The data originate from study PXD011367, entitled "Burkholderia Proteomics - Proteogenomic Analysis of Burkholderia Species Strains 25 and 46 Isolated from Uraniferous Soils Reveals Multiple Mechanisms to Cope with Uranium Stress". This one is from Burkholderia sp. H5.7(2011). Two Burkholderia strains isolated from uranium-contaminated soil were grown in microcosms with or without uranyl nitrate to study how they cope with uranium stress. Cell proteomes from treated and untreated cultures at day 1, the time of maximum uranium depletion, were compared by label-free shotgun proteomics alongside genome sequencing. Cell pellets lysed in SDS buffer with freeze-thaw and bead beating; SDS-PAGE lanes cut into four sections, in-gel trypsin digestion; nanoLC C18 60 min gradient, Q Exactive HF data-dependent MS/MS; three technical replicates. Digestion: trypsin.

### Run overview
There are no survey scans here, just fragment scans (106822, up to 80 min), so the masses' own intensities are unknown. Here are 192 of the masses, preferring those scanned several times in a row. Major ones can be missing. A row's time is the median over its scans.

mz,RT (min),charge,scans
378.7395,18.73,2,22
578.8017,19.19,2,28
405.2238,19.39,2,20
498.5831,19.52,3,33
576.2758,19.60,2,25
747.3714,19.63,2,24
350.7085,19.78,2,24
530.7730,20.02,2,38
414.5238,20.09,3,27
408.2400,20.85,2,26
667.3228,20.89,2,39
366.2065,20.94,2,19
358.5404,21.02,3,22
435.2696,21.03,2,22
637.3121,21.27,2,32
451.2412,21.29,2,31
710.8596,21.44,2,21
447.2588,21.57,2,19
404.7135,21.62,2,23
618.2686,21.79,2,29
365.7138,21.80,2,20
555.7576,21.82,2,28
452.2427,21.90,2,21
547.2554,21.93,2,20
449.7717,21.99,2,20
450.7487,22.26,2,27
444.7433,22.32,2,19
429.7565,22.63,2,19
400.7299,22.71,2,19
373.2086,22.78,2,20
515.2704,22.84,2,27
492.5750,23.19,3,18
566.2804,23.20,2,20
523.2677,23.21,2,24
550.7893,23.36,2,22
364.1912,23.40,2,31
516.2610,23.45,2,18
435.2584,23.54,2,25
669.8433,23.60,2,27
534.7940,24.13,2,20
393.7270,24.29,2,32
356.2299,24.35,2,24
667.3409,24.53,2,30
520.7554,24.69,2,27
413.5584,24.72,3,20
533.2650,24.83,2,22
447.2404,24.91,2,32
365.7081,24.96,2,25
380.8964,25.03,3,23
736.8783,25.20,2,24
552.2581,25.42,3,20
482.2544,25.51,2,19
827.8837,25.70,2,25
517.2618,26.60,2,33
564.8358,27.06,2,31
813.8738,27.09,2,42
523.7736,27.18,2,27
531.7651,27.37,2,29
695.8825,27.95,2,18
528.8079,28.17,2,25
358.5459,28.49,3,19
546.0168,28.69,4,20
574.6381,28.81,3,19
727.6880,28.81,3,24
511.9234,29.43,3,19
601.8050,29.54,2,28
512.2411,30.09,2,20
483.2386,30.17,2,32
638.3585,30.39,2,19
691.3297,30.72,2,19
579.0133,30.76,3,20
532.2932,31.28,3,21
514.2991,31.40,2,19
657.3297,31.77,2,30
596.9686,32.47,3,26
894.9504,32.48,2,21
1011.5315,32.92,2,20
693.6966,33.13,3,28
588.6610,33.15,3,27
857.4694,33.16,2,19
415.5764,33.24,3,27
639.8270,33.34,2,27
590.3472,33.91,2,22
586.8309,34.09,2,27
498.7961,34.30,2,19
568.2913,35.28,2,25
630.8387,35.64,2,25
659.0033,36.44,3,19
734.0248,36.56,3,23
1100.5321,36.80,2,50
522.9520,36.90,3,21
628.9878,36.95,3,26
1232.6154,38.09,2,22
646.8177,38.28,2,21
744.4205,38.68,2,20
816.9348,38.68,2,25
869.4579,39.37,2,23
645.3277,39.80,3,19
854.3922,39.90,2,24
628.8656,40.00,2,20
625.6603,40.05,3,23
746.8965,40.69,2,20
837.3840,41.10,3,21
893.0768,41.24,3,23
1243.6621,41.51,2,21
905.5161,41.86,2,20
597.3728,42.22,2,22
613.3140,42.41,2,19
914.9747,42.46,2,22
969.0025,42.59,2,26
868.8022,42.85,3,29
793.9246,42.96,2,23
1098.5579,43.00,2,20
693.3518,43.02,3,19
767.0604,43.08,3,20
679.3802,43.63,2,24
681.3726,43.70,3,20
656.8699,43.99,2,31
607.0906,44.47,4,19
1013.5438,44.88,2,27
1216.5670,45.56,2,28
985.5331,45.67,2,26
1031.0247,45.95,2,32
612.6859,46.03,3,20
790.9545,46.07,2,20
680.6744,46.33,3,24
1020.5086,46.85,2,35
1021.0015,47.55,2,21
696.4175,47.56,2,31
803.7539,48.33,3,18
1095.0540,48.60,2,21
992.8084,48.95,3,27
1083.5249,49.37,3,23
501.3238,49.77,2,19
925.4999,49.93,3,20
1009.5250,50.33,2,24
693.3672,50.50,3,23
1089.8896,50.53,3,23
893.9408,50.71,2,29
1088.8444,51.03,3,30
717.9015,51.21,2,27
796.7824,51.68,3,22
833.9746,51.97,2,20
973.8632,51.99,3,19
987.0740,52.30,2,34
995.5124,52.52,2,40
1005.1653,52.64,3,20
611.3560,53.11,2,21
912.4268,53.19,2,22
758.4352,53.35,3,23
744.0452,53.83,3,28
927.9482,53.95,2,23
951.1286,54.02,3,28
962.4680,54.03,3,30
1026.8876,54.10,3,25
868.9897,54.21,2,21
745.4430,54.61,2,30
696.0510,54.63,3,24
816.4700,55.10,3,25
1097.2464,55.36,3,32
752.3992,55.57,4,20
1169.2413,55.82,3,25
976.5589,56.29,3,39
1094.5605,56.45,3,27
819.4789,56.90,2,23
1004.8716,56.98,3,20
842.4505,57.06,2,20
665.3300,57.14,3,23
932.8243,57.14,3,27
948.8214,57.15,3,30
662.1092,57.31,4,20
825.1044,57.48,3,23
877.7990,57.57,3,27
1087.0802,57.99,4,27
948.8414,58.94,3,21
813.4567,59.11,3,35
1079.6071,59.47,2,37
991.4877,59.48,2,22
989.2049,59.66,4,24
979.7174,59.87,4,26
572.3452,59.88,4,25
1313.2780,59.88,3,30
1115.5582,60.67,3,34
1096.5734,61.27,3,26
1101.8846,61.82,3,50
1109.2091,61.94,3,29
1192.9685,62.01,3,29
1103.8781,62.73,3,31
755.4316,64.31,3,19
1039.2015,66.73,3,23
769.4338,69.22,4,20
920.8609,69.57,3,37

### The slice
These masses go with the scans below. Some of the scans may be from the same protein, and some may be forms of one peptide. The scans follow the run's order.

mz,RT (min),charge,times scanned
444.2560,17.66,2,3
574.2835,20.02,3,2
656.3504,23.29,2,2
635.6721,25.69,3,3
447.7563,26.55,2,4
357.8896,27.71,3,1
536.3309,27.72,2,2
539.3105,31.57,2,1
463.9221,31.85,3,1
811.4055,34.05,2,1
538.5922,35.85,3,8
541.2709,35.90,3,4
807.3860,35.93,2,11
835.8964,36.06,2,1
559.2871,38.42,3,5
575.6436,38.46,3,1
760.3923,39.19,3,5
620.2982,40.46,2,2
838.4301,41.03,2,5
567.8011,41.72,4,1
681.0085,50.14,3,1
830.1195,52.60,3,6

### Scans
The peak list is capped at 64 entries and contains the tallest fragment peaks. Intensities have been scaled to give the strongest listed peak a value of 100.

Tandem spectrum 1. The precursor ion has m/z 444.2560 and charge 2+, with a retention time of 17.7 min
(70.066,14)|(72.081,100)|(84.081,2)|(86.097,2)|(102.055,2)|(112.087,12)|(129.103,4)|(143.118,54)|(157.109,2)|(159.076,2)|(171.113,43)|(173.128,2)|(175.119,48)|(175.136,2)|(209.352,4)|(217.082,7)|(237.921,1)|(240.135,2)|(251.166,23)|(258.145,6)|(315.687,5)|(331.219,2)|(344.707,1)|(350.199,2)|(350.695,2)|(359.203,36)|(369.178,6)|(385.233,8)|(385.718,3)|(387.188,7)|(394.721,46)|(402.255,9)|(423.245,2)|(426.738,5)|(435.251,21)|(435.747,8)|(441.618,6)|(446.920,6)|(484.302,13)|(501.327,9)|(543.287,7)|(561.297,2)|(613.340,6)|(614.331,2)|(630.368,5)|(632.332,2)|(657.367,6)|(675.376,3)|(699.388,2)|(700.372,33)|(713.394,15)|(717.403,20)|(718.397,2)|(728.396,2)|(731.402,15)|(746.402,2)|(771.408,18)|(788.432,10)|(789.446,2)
Annotated peaks: 72.08 is imm V, 143.12 is a2, 175.12 is y1, 394.72 is y7^2, 171.11 is b2, 359.20 is y6^2, 700.37 is y6-17, 251.17 is y4^2, 435.25 is parent-18^2, 717.40 is y6, 771.41 is y7-17, 713.39 is b7, 484.30 is y4-17, 112.09 is imm R-17, 788.43 is y7, 501.33 is y4, 402.26 is y3, 435.75 is parent-17^2, 385.23 is y3-17, 387.19 is b4, 217.08 is int(SE), 258.15 is b3, 613.34 is y5-17, 369.18 is b4-18, 630.37 is y5, 315.69 is y5^2, 385.72 is y7-18^2, 240.14 is b3-18, 699.39 is y6-18, 159.08 is int(AS), 350.20 is y6-18^2, 102.06 is imm E, 157.11 is y1-18, 331.22 is y2
Likeliest peptide: VASEVARR
ID confidence: 99%
From: Large ribosomal subunit protein uL13 (rplM, A0AAE8T5N5, Burkholderia cepacia)

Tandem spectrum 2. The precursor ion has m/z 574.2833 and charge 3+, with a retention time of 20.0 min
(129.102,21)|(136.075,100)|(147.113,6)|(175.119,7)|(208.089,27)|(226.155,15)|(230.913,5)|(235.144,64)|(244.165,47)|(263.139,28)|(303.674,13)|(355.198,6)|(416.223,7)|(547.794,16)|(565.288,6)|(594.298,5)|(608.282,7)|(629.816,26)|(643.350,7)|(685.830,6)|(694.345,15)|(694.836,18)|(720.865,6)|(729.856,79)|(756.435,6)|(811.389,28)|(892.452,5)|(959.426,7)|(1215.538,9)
Annotated peaks: 136.08 is imm Y, 729.86 is y13^2, 235.14 is a2, 244.17 is y2, 263.14 is b2, 811.39 is y14^2, 629.82 is y11^2, 129.10 is y1-18, 226.16 is y2-18, 694.35 is y12^2, 685.83 is y12-17^2, 355.20 is y3-17, 147.11 is y1, 594.30 is y10^2
Likeliest peptide: VYAEATH[Carbamidomethyl]PHSAQQPK
ID confidence: 65%
Not ruled out: VYAEATHPH[Carbamidomethyl]SAQQPK, 10%
Positional isomers that this scan does not fully resolve.
From: Large ribosomal subunit protein uL13 (rplM, A0AAE8T5N5, Burkholderia cepacia), if the peptide is right

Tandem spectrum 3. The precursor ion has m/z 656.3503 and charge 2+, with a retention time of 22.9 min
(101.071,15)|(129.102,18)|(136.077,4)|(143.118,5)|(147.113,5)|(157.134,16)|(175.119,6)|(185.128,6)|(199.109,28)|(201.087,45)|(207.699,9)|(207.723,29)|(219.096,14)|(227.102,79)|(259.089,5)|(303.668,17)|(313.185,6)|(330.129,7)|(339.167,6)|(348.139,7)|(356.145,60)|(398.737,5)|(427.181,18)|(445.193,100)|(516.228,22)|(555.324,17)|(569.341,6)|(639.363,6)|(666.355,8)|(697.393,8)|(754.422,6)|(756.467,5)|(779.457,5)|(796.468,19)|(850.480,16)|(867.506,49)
Annotated peaks: 445.19 is y4, 227.10 is int(PE), 356.15 is int(PEE), 867.51 is b8, 201.09 is y2-18, 199.11 is int(PE-28), 516.23 is y5, 796.47 is b7, 427.18 is y4-18, 850.48 is b8-17, 157.13 is a2, 101.07 is imm Q, 219.10 is y2, 697.39 is b6, 348.14 is y3, 330.13 is y3-18, 185.13 is b2, 313.19 is b3, 569.34 is b5, 398.74 is b7^2
Likeliest peptide: LAQKQQVAPEEA
ID confidence: 99%
From: Biotin carboxylase (BW685_06870, A0A102I5D6, Burkholderia ubonensis)

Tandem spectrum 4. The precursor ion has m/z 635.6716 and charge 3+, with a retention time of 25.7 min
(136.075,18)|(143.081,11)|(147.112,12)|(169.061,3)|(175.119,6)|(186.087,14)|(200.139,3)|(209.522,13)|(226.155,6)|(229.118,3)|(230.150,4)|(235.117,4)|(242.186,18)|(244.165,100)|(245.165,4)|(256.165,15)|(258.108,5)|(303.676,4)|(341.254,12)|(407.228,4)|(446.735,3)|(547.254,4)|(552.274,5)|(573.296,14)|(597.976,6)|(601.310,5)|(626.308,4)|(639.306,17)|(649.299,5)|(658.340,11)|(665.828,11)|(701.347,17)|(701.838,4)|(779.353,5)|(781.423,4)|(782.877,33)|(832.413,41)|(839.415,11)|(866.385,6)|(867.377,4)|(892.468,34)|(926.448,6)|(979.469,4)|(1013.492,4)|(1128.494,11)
Annotated peaks: 244.17 is y2, 832.41 is y15^2, 892.47 is y8, 782.88 is y14^2, 242.19 is b2, 136.08 is imm Y, 701.35 is y13^2, 341.25 is b3, 147.11 is y1, 665.83 is y12^2, 597.98 is y16^3, 226.16 is y2-18, 601.31 is y11^2, 235.12 is int(HP), 446.74 is y8^2
Likeliest peptide: LKVYAEATHPHSAQQPK
ID confidence: 99%
From: Large ribosomal subunit protein uL13 (rplM, A0AAE8T5N5, Burkholderia cepacia)

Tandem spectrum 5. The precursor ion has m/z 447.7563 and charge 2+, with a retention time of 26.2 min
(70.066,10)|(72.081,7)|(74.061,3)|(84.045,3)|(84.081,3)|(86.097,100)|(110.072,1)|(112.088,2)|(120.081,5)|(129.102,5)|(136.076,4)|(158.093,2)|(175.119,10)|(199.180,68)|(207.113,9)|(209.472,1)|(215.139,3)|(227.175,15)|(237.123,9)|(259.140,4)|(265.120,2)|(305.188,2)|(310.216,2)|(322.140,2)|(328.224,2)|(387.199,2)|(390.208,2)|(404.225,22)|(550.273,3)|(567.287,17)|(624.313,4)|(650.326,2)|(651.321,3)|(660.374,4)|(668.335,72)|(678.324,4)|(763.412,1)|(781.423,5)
Annotated peaks: 86.10 is imm L/I, 668.34 is y6, 199.18 is a2, 404.23 is y4, 567.29 is y5, 227.18 is b2, 175.12 is y1, 237.12 is int(TY-28), 781.42 is y7, 136.08 is imm Y, 259.14 is y2-17, 74.06 is imm T, 215.14 is int(IT), 322.14 is int(TYG), 328.22 is b3, 158.09 is y1-17, 650.33 is y6-18, 112.09 is imm R-17, 387.20 is y4-17, 310.22 is b3-18, 265.12 is int(TY), 763.41 is y7-18
Likeliest peptide: LITYGATR
ID confidence: 99%
From: Biotin carboxylase (BW685_06870, A0A102I5D6, Burkholderia ubonensis)

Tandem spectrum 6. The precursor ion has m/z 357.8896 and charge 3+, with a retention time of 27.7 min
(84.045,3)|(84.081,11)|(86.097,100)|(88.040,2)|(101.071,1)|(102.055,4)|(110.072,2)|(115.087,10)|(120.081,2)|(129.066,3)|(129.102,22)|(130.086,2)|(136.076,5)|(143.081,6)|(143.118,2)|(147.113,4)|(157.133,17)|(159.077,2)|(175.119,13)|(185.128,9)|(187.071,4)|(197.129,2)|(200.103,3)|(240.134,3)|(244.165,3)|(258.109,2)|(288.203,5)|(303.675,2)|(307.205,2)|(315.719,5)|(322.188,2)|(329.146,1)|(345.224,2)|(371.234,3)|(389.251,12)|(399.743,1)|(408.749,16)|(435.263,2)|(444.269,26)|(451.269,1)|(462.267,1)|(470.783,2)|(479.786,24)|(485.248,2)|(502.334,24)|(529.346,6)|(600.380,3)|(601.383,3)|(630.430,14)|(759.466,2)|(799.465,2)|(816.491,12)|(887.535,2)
Annotated peaks: 86.10 is imm L/I, 444.27 is y8^2, 479.79 is y9^2, 502.33 is y4, 157.13 is a2, 408.75 is y7^2, 630.43 is y5, 175.12 is y1, 389.25 is y3, 816.49 is y7, 84.08 is imm K-17, 115.09 is int(AA-28), 185.13 is b2, 143.08 is int(AA), 315.72 is y5^2, 288.20 is y2, 187.07 is int(GE), 102.06 is imm E, 200.10 is int(AAG), 84.05 is imm E-18, 129.07 is int(AG), 159.08 is int(GE-28), 258.11 is int(AGE), 435.26 is y8-18^2, 307.21 is y5-17^2, 759.47 is y6, 799.47 is y7-17, 470.78 is y9-18^2, 887.54 is y8, 101.07 is int(AG-28), 329.15 is int(AAGE), 399.74 is y7-18^2
Likeliest peptide: IAAGEKLTLR
ID confidence: 99%
From: Biotin carboxylase (BW685_06870, A0A102I5D6, Burkholderia ubonensis)

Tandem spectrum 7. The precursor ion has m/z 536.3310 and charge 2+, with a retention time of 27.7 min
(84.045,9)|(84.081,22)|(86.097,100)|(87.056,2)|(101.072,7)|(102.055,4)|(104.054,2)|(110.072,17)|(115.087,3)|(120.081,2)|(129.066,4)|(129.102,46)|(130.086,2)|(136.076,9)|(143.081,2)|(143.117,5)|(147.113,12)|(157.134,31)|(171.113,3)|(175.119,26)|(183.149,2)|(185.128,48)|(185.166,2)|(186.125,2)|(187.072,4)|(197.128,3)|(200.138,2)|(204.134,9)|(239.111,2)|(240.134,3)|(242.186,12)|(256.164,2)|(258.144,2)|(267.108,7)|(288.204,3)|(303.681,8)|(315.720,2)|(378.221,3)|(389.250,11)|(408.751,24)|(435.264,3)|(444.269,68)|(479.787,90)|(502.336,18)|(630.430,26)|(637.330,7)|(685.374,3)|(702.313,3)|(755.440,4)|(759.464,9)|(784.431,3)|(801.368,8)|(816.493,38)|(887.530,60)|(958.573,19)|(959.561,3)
Same neutral mass as scan 6, in a different charge state and at about the same time. Recurring here: that scan's y4, y5, y5^2, y7, y7^2, y8, y8^2 and y9^2.
Annotated peaks: 86.10 is imm L/I, 479.79 is y9^2, 444.27 is y8^2, 887.53 is y8, 185.13 is b2, 816.49 is y7, 157.13 is a2, 175.12 is y1, 630.43 is y5, 408.75 is y7^2, 84.08 is imm K-17, 958.57 is y9, 502.34 is y4, 242.19 is int(KL), 389.25 is y3, 84.05 is imm E-18, 101.07 is int(AG-28), 187.07 is int(GE), 129.07 is int(AG), 102.06 is imm E, 115.09 is int(AA-28), 240.13 is int(EK-18), 288.20 is y2, 435.26 is y8-18^2, 256.16 is b3, 143.08 is int(AA), 258.14 is int(EK), 315.72 is y5^2
Likeliest peptide: IAAGEKLTLR
ID confidence: 99%
From: Biotin carboxylase (BW685_06870, A0A102I5D6, Burkholderia ubonensis)

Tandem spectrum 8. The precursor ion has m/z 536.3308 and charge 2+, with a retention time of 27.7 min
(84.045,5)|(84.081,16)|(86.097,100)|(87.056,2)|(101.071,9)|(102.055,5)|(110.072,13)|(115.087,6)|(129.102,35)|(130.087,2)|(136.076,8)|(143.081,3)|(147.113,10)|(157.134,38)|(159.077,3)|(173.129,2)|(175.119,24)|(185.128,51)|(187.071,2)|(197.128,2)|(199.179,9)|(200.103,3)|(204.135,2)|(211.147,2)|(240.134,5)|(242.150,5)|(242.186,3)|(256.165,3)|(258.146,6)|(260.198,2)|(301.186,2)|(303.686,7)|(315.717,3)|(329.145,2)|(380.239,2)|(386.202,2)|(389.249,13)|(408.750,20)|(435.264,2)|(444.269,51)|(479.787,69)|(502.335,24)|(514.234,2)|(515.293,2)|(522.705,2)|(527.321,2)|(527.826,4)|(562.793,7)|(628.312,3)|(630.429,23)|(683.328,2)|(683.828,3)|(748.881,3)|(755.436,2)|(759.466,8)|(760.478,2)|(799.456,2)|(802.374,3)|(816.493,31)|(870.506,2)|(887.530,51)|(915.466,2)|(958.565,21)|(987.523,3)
Same neutral mass as scan 6, at another charge and at about the same time. Recurring here: scan 6's y5, y5^2, y6, y7, y7^2, y8, y8^2 and y9^2.
Annotated peaks: 86.10 is imm L/I, 479.79 is y9^2, 887.53 is y8, 444.27 is y8^2, 185.13 is b2, 157.13 is a2, 816.49 is y7, 502.34 is y4, 175.12 is y1, 630.43 is y5, 958.57 is y9, 408.75 is y7^2, 84.08 is imm K-17, 389.25 is y3, 759.47 is y6, 258.15 is int(EK), 115.09 is int(AA-28), 84.05 is imm E-18, 240.13 is int(EK-18), 102.06 is imm E, 242.19 is int(KL), 200.10 is int(AAG), 315.72 is y5^2, 143.08 is int(AA), 256.17 is b3, 159.08 is int(GE-28), 380.24 is y6^2, 527.32 is parent-18^2, 870.51 is y8-17, 435.26 is y8-18^2, 386.20 is int(AGEK), 329.15 is int(AAGE), 187.07 is int(GE)
Likeliest peptide: IAAGEKLTLR
ID confidence: 99%
From: Biotin carboxylase (BW685_06870, A0A102I5D6, Burkholderia ubonensis)

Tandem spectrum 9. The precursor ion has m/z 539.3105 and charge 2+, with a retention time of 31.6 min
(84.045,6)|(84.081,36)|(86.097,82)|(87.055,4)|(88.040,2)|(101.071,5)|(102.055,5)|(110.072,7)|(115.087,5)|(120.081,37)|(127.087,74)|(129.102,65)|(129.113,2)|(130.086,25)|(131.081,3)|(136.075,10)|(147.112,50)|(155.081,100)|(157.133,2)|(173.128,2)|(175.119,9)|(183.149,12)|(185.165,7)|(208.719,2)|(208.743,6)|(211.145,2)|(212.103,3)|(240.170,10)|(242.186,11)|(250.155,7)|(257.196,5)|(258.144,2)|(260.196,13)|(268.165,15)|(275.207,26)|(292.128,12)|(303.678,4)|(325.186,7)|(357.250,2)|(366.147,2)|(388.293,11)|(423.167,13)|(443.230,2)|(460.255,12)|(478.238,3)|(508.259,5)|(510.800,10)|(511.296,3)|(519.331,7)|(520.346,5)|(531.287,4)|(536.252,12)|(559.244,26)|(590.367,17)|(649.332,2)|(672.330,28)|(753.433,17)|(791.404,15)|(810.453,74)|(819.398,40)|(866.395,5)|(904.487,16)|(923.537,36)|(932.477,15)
Annotated peaks: 155.08 is b2, 86.10 is imm L/I, 810.45 is y7, 127.09 is a2, 129.10 is y1-18, 147.11 is y1, 84.08 is imm K-17, 923.54 is y8, 275.21 is y2, 130.09 is y1-17, 590.37 is y5, 753.43 is y6, 268.17 is b3, 423.17 is int(GYAM), 292.13 is int(GYA), 183.15 is int(PL-28), 242.19 is int(IK), 388.29 is y3, 136.08 is imm Y, 240.17 is a3, 510.80 is y9^2, 519.33 is y4, 325.19 is b4, 250.16 is b3-18, 257.20 is y2-18, 366.15 is int(YAM), 211.15 is int(PL)
Likeliest peptide: GPLGYAMIKK
ID confidence: 99%
From: Large ribosomal subunit protein uL13 (rplM, A0AAE8T5N5, Burkholderia cepacia)
Probable co-eluting peptide: REGTDLFLK, 2+, precursor 539.80. Ions: 260.20 is y2, 520.35 is y4, 559.24 is b5, 672.33 is b6, 819.40 is b7, 932.48 is b8

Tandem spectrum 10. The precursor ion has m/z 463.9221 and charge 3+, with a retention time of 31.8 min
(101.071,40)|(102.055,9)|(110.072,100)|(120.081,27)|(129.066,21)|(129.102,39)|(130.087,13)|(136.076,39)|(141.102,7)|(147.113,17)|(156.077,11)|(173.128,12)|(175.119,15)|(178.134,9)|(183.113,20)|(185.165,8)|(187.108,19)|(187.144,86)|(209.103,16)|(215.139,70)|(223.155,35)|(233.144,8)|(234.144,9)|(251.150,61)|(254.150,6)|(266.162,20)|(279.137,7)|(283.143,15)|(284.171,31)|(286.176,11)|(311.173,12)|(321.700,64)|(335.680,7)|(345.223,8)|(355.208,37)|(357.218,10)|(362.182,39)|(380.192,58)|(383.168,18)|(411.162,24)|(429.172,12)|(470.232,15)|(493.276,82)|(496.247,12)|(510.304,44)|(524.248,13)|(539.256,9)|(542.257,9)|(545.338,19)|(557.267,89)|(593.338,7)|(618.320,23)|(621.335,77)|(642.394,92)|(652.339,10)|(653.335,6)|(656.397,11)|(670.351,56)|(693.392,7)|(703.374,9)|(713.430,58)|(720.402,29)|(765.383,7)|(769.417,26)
Annotated peaks: 110.07 is imm H, 557.27 is y5, 493.28 is b4, 621.34 is b5, 251.15 is b2, 380.19 is b3, 670.35 is y6, 101.07 is imm Q, 362.18 is b3-18, 129.10 is y1-18, 355.21 is y3, 223.16 is a2, 284.17 is y2, 720.40 is b6, 769.42 is y7, 411.16 is int(SDAH), 266.16 is y2-18, 147.11 is y1, 209.10 is int(AH), 470.23 is y4, 130.09 is y1-17, 311.17 is b5^2, 652.34 is y6-18, 102.06 is imm E, 539.26 is y5-18, 703.37 is b6-17, 593.34 is a5, 335.68 is y6^2, 279.14 is y5^2
Likeliest peptide: HIEIQVLSDAHK
ID confidence: 99%
From: Biotin carboxylase (BW685_06870, A0A102I5D6, Burkholderia ubonensis)

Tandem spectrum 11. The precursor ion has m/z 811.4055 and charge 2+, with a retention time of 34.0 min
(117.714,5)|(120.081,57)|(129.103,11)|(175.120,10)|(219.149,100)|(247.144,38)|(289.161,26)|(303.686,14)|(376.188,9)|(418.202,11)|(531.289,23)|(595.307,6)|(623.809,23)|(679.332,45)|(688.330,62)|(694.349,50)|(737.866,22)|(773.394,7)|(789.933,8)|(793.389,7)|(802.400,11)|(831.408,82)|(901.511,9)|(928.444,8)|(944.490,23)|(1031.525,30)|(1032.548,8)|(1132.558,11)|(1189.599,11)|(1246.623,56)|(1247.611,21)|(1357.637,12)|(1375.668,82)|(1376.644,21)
Annotated peaks: 219.15 is a2, 831.41 is y6, 1375.67 is y12, 688.33 is y12^2, 120.08 is imm F, 1246.62 is y11, 694.35 is y5, 679.33 is y12-18^2, 247.14 is b2, 1031.53 is y8, 289.16 is y2, 531.29 is y4, 623.81 is y11^2, 944.49 is y7, 737.87 is y13^2, 1357.64 is y12-18, 1189.60 is y10, 1132.56 is y9, 802.40 is parent-18^2, 418.20 is y3, 175.12 is y1, 376.19 is b3, 928.44 is b9, 773.39 is b8-18, 595.31 is y10^2
Likeliest peptide: FVEGGTSIHYLENR
ID confidence: 99%
From: Biotin carboxylase (BW685_06870, A0A102I5D6, Burkholderia ubonensis)

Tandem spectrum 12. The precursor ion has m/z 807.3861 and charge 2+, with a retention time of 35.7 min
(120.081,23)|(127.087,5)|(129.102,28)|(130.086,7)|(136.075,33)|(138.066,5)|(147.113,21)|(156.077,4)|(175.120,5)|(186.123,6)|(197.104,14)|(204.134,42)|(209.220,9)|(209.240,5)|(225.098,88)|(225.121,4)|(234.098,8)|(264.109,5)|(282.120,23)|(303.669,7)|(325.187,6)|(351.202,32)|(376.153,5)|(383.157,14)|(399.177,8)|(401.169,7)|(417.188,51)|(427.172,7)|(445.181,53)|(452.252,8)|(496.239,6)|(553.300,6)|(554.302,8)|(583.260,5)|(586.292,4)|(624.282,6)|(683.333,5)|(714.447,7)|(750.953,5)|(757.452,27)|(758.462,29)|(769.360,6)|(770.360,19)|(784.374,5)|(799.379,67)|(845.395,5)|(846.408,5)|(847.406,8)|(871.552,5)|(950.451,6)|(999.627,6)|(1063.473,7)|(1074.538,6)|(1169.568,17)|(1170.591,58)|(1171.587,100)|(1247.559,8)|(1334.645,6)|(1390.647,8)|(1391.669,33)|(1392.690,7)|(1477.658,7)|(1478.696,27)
Annotated peaks: 225.10 is b2, 445.18 is b4, 417.19 is a4, 204.13 is y2, 136.08 is imm Y, 351.20 is y3, 129.10 is y1-18, 120.08 is imm F, 282.12 is b3, 147.11 is y1, 1169.57 is y11, 197.10 is a2, 452.25 is y4, 427.17 is b4-18, 130.09 is y1-17, 553.30 is y5, 186.12 is y2-18, 769.36 is b8, 325.19 is int(PGGI), 264.11 is b3-18, 845.40 is y7
Likeliest peptide: HSGYPGGIYETTFGK
ID confidence: 99%
From: Large ribosomal subunit protein uL13 (rplM, A0AAE8T5N5, Burkholderia cepacia)

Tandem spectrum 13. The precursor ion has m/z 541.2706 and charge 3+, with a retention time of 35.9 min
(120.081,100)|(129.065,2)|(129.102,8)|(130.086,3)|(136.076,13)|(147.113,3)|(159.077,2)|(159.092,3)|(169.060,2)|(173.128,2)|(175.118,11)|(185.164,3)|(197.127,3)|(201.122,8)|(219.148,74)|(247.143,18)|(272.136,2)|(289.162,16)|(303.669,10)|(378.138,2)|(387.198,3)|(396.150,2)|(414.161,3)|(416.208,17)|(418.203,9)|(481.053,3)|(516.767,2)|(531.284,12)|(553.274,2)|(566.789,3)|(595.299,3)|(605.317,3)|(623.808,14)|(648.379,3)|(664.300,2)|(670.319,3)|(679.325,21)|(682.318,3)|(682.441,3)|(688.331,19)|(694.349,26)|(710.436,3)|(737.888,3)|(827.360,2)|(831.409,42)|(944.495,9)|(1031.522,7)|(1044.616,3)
The same neutral mass as scan 11, at another charge, but 2 min later. Recurring here: scan 11's y4, y5, y6, y7, y8, y10^2, y11^2 and y12^2.
Annotated peaks: 120.08 is imm F, 219.15 is a2, 831.41 is y6, 694.35 is y5, 679.33 is y12-18^2, 688.33 is y12^2, 247.14 is b2, 416.21 is y6^2, 289.16 is y2, 623.81 is y11^2, 136.08 is imm Y, 531.28 is y4, 175.12 is y1, 944.50 is y7, 418.20 is y3, 201.12 is int(SI), 1031.52 is y8, 595.30 is y10^2, 566.79 is y9^2, 159.08 is int(GT), 272.14 is y2-17, 173.13 is int(SI-28)
Likeliest peptide: FVEGGTSIHYLENR
ID confidence: 99%
From: Biotin carboxylase (BW685_06870, A0A102I5D6, Burkholderia ubonensis)

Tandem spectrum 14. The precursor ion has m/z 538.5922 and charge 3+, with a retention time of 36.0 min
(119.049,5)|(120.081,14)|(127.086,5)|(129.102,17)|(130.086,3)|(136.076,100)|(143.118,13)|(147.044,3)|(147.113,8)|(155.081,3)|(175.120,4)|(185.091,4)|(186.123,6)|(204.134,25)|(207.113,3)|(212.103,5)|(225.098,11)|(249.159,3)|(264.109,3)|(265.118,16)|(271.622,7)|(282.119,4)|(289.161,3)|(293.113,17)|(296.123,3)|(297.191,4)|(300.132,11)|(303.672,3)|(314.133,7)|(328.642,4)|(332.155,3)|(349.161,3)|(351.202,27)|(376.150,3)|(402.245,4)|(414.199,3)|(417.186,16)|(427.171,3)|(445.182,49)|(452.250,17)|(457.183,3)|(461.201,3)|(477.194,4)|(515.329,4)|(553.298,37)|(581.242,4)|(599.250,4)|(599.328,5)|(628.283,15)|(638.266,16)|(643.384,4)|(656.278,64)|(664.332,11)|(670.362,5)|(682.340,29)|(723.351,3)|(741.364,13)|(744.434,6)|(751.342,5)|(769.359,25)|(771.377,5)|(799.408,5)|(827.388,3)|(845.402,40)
Same neutral mass as scan 12, at another charge and at about the same time. Shared peaks include scan 12's b4, b8, y1, y2, y3, y4, y5 and y7.
Annotated peaks: 136.08 is imm Y, 656.28 is b7, 445.18 is b4, 845.40 is y7, 553.30 is y5, 682.34 is y6, 351.20 is y3, 769.36 is b8, 204.13 is y2, 129.10 is y1-18, 293.11 is int(YE), 452.25 is y4, 638.27 is b7-18, 265.12 is int(YE-28), 417.19 is a4, 628.28 is a7, 120.08 is imm F, 741.36 is a8, 300.13 is b6^2, 225.10 is b2, 664.33 is y6-18, 147.11 is y1, 271.62 is b5^2, 186.12 is y2-18, 212.10 is int(PGG), 127.09 is int(PG-28), 282.12 is b3, 599.25 is b6, 581.24 is b6-18, 328.64 is b7^2, 414.20 is y7-18^2, 130.09 is y1-17, 427.17 is b4-18, 827.39 is y7-18, 155.08 is int(PG), 264.11 is b3-18
Likeliest peptide: HSGYPGGIYETTFGK
ID confidence: 99%
From: Large ribosomal subunit protein uL13 (rplM, A0AAE8T5N5, Burkholderia cepacia)

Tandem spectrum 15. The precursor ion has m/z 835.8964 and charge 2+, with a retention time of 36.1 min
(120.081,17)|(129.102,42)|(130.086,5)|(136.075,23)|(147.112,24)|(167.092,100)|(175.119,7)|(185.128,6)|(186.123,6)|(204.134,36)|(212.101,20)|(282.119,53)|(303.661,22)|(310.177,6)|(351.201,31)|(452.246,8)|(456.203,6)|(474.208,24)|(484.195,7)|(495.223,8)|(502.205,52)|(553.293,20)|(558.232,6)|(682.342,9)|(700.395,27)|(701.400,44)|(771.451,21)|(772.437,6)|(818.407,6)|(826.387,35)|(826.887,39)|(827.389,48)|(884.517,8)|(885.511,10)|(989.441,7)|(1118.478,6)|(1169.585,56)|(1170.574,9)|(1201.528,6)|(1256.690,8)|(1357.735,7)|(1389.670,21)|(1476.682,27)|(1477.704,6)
Relative to scan 12, this peptide measures about 57.02 Da heavier. Recurring here: that scan's y1, y2, y3, y4, y5 and y11. Moved by the same mass: scan 12's b2 to 282.12, b4 to 502.21, b8 to 826.39.
Annotated peaks: 167.09 is a1, 1169.59 is y11, 282.12 is b2, 502.21 is b4, 827.39 is parent-17^2, 129.10 is y1-18, 826.89 is parent-18^2, 204.13 is y2, 826.39 is b8, 351.20 is y3, 1476.68 is y14, 147.11 is y1, 474.21 is a4, 136.08 is imm Y, 1389.67 is y13, 212.10 is int(PGG), 553.29 is y5, 120.08 is imm F, 682.34 is y6, 452.25 is y4, 495.22 is b9^2, 484.20 is b4-18, 989.44 is b9, 1118.48 is b10, 186.12 is y2-18, 1201.53 is b11-18, 130.09 is y1-17
Likeliest peptide: H[Carbamidomethyl]SGYPGGIYETTFGK
ID confidence: 85%
Not ruled out: [Carbamidomethyl]-HSGYPGGIYETTFGK, 5%
Positional isomers that this scan does not fully resolve.
From: Large ribosomal subunit protein uL13 (rplM, A0AAE8T5N5, Burkholderia cepacia)

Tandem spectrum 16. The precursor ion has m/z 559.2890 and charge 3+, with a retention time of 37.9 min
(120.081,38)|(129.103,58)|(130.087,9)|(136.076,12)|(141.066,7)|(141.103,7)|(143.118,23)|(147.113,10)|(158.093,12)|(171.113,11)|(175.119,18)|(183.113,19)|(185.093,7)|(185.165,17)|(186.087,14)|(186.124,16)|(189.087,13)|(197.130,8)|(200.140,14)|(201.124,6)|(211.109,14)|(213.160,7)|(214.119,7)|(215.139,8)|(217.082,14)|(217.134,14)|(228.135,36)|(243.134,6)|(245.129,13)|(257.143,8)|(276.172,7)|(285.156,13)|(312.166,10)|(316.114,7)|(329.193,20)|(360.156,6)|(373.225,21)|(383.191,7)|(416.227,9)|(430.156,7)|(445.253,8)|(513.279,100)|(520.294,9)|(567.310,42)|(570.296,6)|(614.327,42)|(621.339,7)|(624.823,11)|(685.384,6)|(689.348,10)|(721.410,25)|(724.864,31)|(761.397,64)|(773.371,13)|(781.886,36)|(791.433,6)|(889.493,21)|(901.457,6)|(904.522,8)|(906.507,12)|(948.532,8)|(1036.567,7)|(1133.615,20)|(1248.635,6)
Annotated peaks: 513.28 is y5, 761.40 is y7, 614.33 is y6, 567.31 is y10^2, 120.08 is imm F, 781.89 is y14^2, 228.14 is b2, 724.86 is y13^2, 373.23 is int(PFK), 889.49 is y8, 1133.62 is y10, 329.19 is y3, 175.12 is y1, 211.11 is b2-17, 186.09 is int(NA), 200.14 is a2, 217.13 is int(PF-28), 245.13 is int(PF), 773.37 is y14-17^2, 158.09 is y1-17, 624.82 is y11^2, 312.17 is y3-17, 689.35 is y12^2, 416.23 is y4, 520.29 is int(PFKF), 257.14 is y5^2, 445.25 is y8^2, 621.34 is int(PFKFT), 1036.57 is y9, 383.19 is int(TPSP), 276.17 is int(FK), 430.16 is int(NAED), 185.09 is int(PS), 316.11 is int(AED), 360.16 is int(DPF), 1248.64 is y11
Likeliest peptide: INAEDPFKFTPSPGR
ID confidence: 99%
From: Biotin carboxylase (BW685_06870, A0A102I5D6, Burkholderia ubonensis)

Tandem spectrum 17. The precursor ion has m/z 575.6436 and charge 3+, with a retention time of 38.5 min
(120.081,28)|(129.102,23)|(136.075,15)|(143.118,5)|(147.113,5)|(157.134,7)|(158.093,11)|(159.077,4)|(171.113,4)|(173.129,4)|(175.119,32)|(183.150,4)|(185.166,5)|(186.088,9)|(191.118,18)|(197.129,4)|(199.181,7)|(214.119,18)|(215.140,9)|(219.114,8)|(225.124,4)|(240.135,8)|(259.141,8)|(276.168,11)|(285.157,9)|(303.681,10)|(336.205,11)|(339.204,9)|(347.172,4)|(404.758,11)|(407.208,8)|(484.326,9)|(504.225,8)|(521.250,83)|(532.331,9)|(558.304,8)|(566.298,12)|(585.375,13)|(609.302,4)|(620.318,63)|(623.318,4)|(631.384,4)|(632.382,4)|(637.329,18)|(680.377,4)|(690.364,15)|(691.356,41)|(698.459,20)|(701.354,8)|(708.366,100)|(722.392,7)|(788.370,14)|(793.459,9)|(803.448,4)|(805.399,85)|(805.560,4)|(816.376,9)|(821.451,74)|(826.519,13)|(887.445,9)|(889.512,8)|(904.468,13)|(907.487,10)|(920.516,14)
Annotated peaks: 708.37 is b7, 805.40 is y7, 521.25 is y4, 821.45 is b8, 620.32 is y5, 691.36 is y6, 175.12 is y1, 637.33 is b6, 214.12 is int(VN), 690.36 is b7-18, 920.52 is b9, 788.37 is y7-17, 904.47 is y8, 566.30 is b5, 276.17 is y2, 336.21 is b3, 158.09 is y1-17, 186.09 is int(NA), 285.16 is int(VNA), 793.46 is a8, 887.45 is y8-17, 504.23 is y4-17, 259.14 is y2-17, 407.21 is y3, 143.12 is int(AV-28), 803.45 is b8-18, 680.38 is a7, 171.11 is int(AV)
Likeliest peptide: VVHTEAALVNAVNMTR
ID confidence: 99%
From: Biotin carboxylase (BW685_06870, A0A102I5D6, Burkholderia ubonensis)

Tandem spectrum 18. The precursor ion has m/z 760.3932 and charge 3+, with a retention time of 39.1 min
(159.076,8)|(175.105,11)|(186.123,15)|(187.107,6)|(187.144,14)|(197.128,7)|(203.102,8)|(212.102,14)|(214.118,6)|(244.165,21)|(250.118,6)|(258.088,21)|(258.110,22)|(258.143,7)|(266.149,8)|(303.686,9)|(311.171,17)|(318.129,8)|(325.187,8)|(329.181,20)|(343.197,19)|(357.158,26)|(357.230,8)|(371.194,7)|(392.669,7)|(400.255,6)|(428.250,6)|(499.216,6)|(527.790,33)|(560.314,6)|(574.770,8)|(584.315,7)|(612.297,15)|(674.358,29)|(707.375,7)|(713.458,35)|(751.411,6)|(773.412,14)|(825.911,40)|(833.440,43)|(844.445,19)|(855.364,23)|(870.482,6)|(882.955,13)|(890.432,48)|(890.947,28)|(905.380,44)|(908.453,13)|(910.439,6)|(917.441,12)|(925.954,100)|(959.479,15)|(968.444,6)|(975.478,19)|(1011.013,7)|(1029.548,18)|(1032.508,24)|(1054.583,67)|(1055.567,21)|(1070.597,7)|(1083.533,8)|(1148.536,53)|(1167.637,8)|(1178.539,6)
Annotated peaks: 1054.58 is y9, 833.44 is y16^2, 713.46 is y6, 527.79 is y9^2, 882.96 is y17^2, 159.08 is b2, 357.23 is y6^2, 258.14 is b3
Likeliest peptide: TGVPC[Carbamidomethyl]VPGSEGALPEDPKEIVK
ID confidence: 90%
From: a variant or close relative of Biotin carboxylase (BW685_06870, A0A102I5D6, Burkholderia ubonensis)

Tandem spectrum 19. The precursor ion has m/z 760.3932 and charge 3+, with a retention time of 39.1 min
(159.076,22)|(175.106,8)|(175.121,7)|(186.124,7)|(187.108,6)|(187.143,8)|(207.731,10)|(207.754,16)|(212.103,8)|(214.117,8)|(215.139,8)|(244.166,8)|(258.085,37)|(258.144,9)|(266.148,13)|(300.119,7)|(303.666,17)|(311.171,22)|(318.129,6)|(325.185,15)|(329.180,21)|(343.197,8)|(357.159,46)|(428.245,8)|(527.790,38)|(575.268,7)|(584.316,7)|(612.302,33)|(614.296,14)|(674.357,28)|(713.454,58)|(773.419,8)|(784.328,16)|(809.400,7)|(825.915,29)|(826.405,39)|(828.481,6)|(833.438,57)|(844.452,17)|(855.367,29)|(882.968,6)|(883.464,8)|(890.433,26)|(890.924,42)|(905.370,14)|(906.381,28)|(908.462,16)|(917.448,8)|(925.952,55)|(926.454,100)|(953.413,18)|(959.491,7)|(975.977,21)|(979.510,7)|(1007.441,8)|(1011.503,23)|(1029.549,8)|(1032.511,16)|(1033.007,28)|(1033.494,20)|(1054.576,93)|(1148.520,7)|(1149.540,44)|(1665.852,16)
The same precursor as scan 18 and at about the same time. Shared peaks include scan 18's b2, b3, y6, y9, y9^2, y16^2 and y17^2.
Annotated peaks: 1054.58 is y9, 713.45 is y6, 833.44 is y16^2, 357.16 is int(VPC[Carbamidomethyl]), 527.79 is y9^2, 1011.50 is y19^2, 159.08 is b2, 1665.85 is y16, 614.30 is b6, 258.14 is b3, 883.46 is y17^2 13C, 882.97 is y17^2, 828.48 is y7
Likeliest peptide: TGVPC[Carbamidomethyl]VPGSEGALPEDPKEIVK
ID confidence: 90%
From: a variant or close relative of Biotin carboxylase (BW685_06870, A0A102I5D6, Burkholderia ubonensis)

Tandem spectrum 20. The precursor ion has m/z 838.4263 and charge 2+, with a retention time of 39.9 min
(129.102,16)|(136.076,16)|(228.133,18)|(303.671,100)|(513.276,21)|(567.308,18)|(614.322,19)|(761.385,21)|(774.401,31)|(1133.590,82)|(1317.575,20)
Same neutral mass as scan 16, at another charge, but 2 min later. The peaks in common include that scan's b2, y5, y6, y7, y10 and y10^2.
Annotated peaks: 1133.59 is y10, 513.28 is y5, 761.39 is y7, 614.32 is y6, 228.13 is b2, 567.31 is y10^2
Likeliest peptide: INAEDPFKFTPSPGR
ID confidence: 90%
From: Biotin carboxylase (BW685_06870, A0A102I5D6, Burkholderia ubonensis)

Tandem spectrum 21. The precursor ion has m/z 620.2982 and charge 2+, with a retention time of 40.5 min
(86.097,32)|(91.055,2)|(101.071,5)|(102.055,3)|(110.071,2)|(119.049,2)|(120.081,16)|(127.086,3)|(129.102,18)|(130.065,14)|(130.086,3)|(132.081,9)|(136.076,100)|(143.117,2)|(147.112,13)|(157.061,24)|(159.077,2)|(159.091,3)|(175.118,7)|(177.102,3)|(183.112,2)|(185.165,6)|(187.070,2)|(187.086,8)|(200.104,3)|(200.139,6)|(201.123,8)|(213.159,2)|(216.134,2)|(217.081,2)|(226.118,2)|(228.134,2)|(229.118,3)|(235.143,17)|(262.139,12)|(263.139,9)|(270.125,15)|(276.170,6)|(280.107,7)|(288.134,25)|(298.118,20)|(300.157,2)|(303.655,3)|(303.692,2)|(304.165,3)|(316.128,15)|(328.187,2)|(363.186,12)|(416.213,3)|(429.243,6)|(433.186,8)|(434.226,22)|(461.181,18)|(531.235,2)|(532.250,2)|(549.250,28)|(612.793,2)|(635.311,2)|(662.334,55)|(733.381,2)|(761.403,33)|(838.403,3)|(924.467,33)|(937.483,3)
Annotated peaks: 136.08 is imm Y, 662.33 is y6, 924.47 is y8, 761.40 is y7, 86.10 is imm L/I, 549.25 is y5, 288.13 is a2, 434.23 is y4, 298.12 is b2-18, 129.10 is y1-18, 461.18 is b3-18, 235.14 is int(YV-28), 316.13 is b2, 147.11 is y1, 363.19 is y3, 262.14 is y2, 263.14 is int(YV), 201.12 is int(ID-28), 185.17 is int(VI-28), 229.12 is int(ID), 159.09 is imm W, 102.06 is a1, 130.09 is y1-17, 416.21 is y4-18, 213.16 is int(VI), 187.07 is int(DA), 300.16 is int(IDA), 531.24 is y5-18, 159.08 is int(DA-28), 217.08 is int(TD), 328.19 is int(VID)
Likeliest peptide: EWYVIDATDK
ID confidence: 99%
From: Large ribosomal subunit protein uL13 (rplM, A0AAE8T5N5, Burkholderia cepacia)

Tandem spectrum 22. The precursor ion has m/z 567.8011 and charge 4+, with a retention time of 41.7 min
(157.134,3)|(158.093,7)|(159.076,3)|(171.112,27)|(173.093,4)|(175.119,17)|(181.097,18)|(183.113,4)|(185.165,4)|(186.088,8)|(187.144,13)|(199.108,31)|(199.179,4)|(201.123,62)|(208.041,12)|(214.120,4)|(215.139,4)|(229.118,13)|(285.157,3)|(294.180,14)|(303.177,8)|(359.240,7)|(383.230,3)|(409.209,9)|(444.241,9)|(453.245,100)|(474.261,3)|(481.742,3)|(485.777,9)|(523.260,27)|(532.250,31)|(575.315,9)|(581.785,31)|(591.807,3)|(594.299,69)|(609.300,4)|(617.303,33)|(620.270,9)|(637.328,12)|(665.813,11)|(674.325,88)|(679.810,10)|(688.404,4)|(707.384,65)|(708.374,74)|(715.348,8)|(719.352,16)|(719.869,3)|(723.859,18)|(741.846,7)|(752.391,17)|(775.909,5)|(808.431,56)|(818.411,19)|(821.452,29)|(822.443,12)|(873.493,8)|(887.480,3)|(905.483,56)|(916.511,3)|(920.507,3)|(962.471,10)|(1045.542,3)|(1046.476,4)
Annotated peaks: 674.33 is y12^2, 708.37 is b7, 617.30 is y11^2, 581.79 is y10^2, 532.25 is y9^2, 821.45 is b8, 818.41 is y7, 723.86 is y13^2, 175.12 is y1, 637.33 is b6, 665.81 is y12-17^2, 715.35 is y13-17^2, 303.18 is y3, 158.09 is y1-17, 775.91 is b15^2, 1046.48 is y9-17, 285.16 is int(VNA)
Likeliest peptide: VVHTEAALVNAVNMTREEAGR via the M+1 peak
ID confidence: 99%
From: Biotin carboxylase (BW685_06870, A0A102I5D6, Burkholderia ubonensis)

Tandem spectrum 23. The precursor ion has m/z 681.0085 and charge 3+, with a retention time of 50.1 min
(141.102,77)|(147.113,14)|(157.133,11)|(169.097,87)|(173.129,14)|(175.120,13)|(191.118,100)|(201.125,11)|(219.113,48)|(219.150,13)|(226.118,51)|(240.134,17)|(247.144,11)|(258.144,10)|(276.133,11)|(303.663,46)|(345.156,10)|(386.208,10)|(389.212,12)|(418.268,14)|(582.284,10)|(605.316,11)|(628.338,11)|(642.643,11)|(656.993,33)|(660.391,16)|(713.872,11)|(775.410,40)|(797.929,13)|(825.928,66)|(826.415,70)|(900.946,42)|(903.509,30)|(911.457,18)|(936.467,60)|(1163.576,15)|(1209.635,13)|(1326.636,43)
Annotated peaks: 191.12 is a2, 825.93 is y13^2, 219.11 is b2, 1326.64 is y10, 775.41 is y6, 656.99 is y16^3, 903.51 is y7, 911.46 is y15^2, 1163.58 is y9, 175.12 is y1, 276.13 is b3, 628.34 is y5, 386.21 is y3
Likeliest peptide: AFGNPQVYMEKFLENPR via the M+1 peak
ID confidence: 99%
From: Biotin carboxylase (BW685_06870, A0A102I5D6, Burkholderia ubonensis)

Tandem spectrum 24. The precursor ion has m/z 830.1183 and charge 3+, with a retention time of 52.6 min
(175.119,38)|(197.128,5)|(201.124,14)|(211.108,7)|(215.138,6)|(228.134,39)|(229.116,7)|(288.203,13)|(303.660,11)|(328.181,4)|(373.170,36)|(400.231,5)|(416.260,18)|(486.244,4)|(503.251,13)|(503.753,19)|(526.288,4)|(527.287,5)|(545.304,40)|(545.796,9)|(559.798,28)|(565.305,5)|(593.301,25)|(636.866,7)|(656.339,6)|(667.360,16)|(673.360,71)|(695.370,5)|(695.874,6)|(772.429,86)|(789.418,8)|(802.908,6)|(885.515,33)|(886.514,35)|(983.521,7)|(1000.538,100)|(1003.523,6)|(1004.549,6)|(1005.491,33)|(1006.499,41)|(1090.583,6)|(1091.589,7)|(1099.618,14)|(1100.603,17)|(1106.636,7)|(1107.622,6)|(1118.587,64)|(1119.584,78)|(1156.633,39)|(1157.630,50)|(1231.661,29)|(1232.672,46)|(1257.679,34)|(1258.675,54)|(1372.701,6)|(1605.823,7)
Annotated peaks: 1000.54 is y8, 772.43 is y6, 1119.58 is b10 13C, 673.36 is y5, 1118.59 is b10, 1157.63 is b21^2, 1006.50 is b9 13C, 545.30 is y4, 1156.63 is y10, 228.13 is b2, 175.12 is y1, 373.17 is int(TGVD), 886.51 is y7 13C, 1257.68 is y11, 885.52 is y7, 1005.49 is b9, 1231.66 is b11, 559.80 is b10^2, 593.30 is b5, 416.26 is y3, 201.12 is int(VE-28), 1099.62 is y9, 288.20 is y2, 503.25 is b9^2, 789.42 is b7, 1091.59 is a10 13C, 983.52 is y8-17, 229.12 is int(VE), 211.11 is b2-17, 215.14 is int(IT), 656.34 is y5-17, 1090.58 is a10, 695.87 is b13^2 13C, 1372.70 is b13-17, 565.31 is a5, 695.37 is b13^2, 197.13 is int(PV), 527.29 is y4-18, 526.29 is int(PVSEL), 328.18 is y5-18^2
Likeliest peptide: VQVEHPVSELITGVDIVQEQIR
ID confidence: 99%
From: Biotin carboxylase (BW685_06870, A0A102I5D6, Burkholderia ubonensis)

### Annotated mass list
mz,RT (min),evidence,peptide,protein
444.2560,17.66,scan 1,VASEVARR,rplM
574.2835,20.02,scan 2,VYAEATH[Carbamidomethyl]PHSAQQPK (uncertain),"rplM, if the peptide is right"
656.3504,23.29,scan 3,LAQKQQVAPEEA,Biotin carboxylase (A0A102I5D6)
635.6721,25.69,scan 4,LKVYAEATHPHSAQQPK,rplM
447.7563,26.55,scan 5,LITYGATR,Biotin carboxylase (A0A102I5D6)
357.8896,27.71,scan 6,IAAGEKLTLR,Biotin carboxylase (A0A102I5D6)
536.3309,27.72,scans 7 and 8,IAAGEKLTLR,Biotin carboxylase (A0A102I5D6)
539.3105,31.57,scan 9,GPLGYAMIKK,rplM
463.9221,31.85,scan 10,HIEIQVLSDAHK,Biotin carboxylase (A0A102I5D6)
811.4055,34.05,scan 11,FVEGGTSIHYLENR,Biotin carboxylase (A0A102I5D6)
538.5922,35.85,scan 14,HSGYPGGIYETTFGK,rplM
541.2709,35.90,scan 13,FVEGGTSIHYLENR,Biotin carboxylase (A0A102I5D6)
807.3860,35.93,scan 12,HSGYPGGIYETTFGK,rplM
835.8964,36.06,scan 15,H[Carbamidomethyl]SGYPGGIYETTFGK (site uncertain),rplM
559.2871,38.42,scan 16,INAEDPFKFTPSPGR,Biotin carboxylase (A0A102I5D6)
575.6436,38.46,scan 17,VVHTEAALVNAVNMTR,Biotin carboxylase (A0A102I5D6)
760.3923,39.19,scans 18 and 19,TGVPC[Carbamidomethyl]VPGSEGALPEDPKEIVK,a variant or close relative of Biotin carboxylase (A0A102I5D6)
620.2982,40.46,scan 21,EWYVIDATDK,rplM
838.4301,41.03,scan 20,INAEDPFKFTPSPGR,Biotin carboxylase (A0A102I5D6)
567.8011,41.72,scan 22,VVHTEAALVNAVNMTREEAGR via the M+1 peak,Biotin carboxylase (A0A102I5D6)
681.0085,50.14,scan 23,AFGNPQVYMEKFLENPR via the M+1 peak,Biotin carboxylase (A0A102I5D6)
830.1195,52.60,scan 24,VQVEHPVSELITGVDIVQEQIR,Biotin carboxylase (A0A102I5D6)

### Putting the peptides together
- Scans 1, 4, 9, 12, 14, 15 and 21: 5 peptides of Large ribosomal subunit protein uL13 (rplM, A0AAE8T5N5, Burkholderia cepacia). These scans cover residues 48-57, 62-69, 111-125 and 146-172 of its 176 residues. Scan 2 may belong here too.
- Scans 3, 5, 6, 7, 8, 10, 11, 13, 16, 17, 18, 19, 20, 22, 23 and 24: 11 peptides of Biotin carboxylase (BW685_06870, A0A102I5D6, Burkholderia ubonensis) or of its close relatives.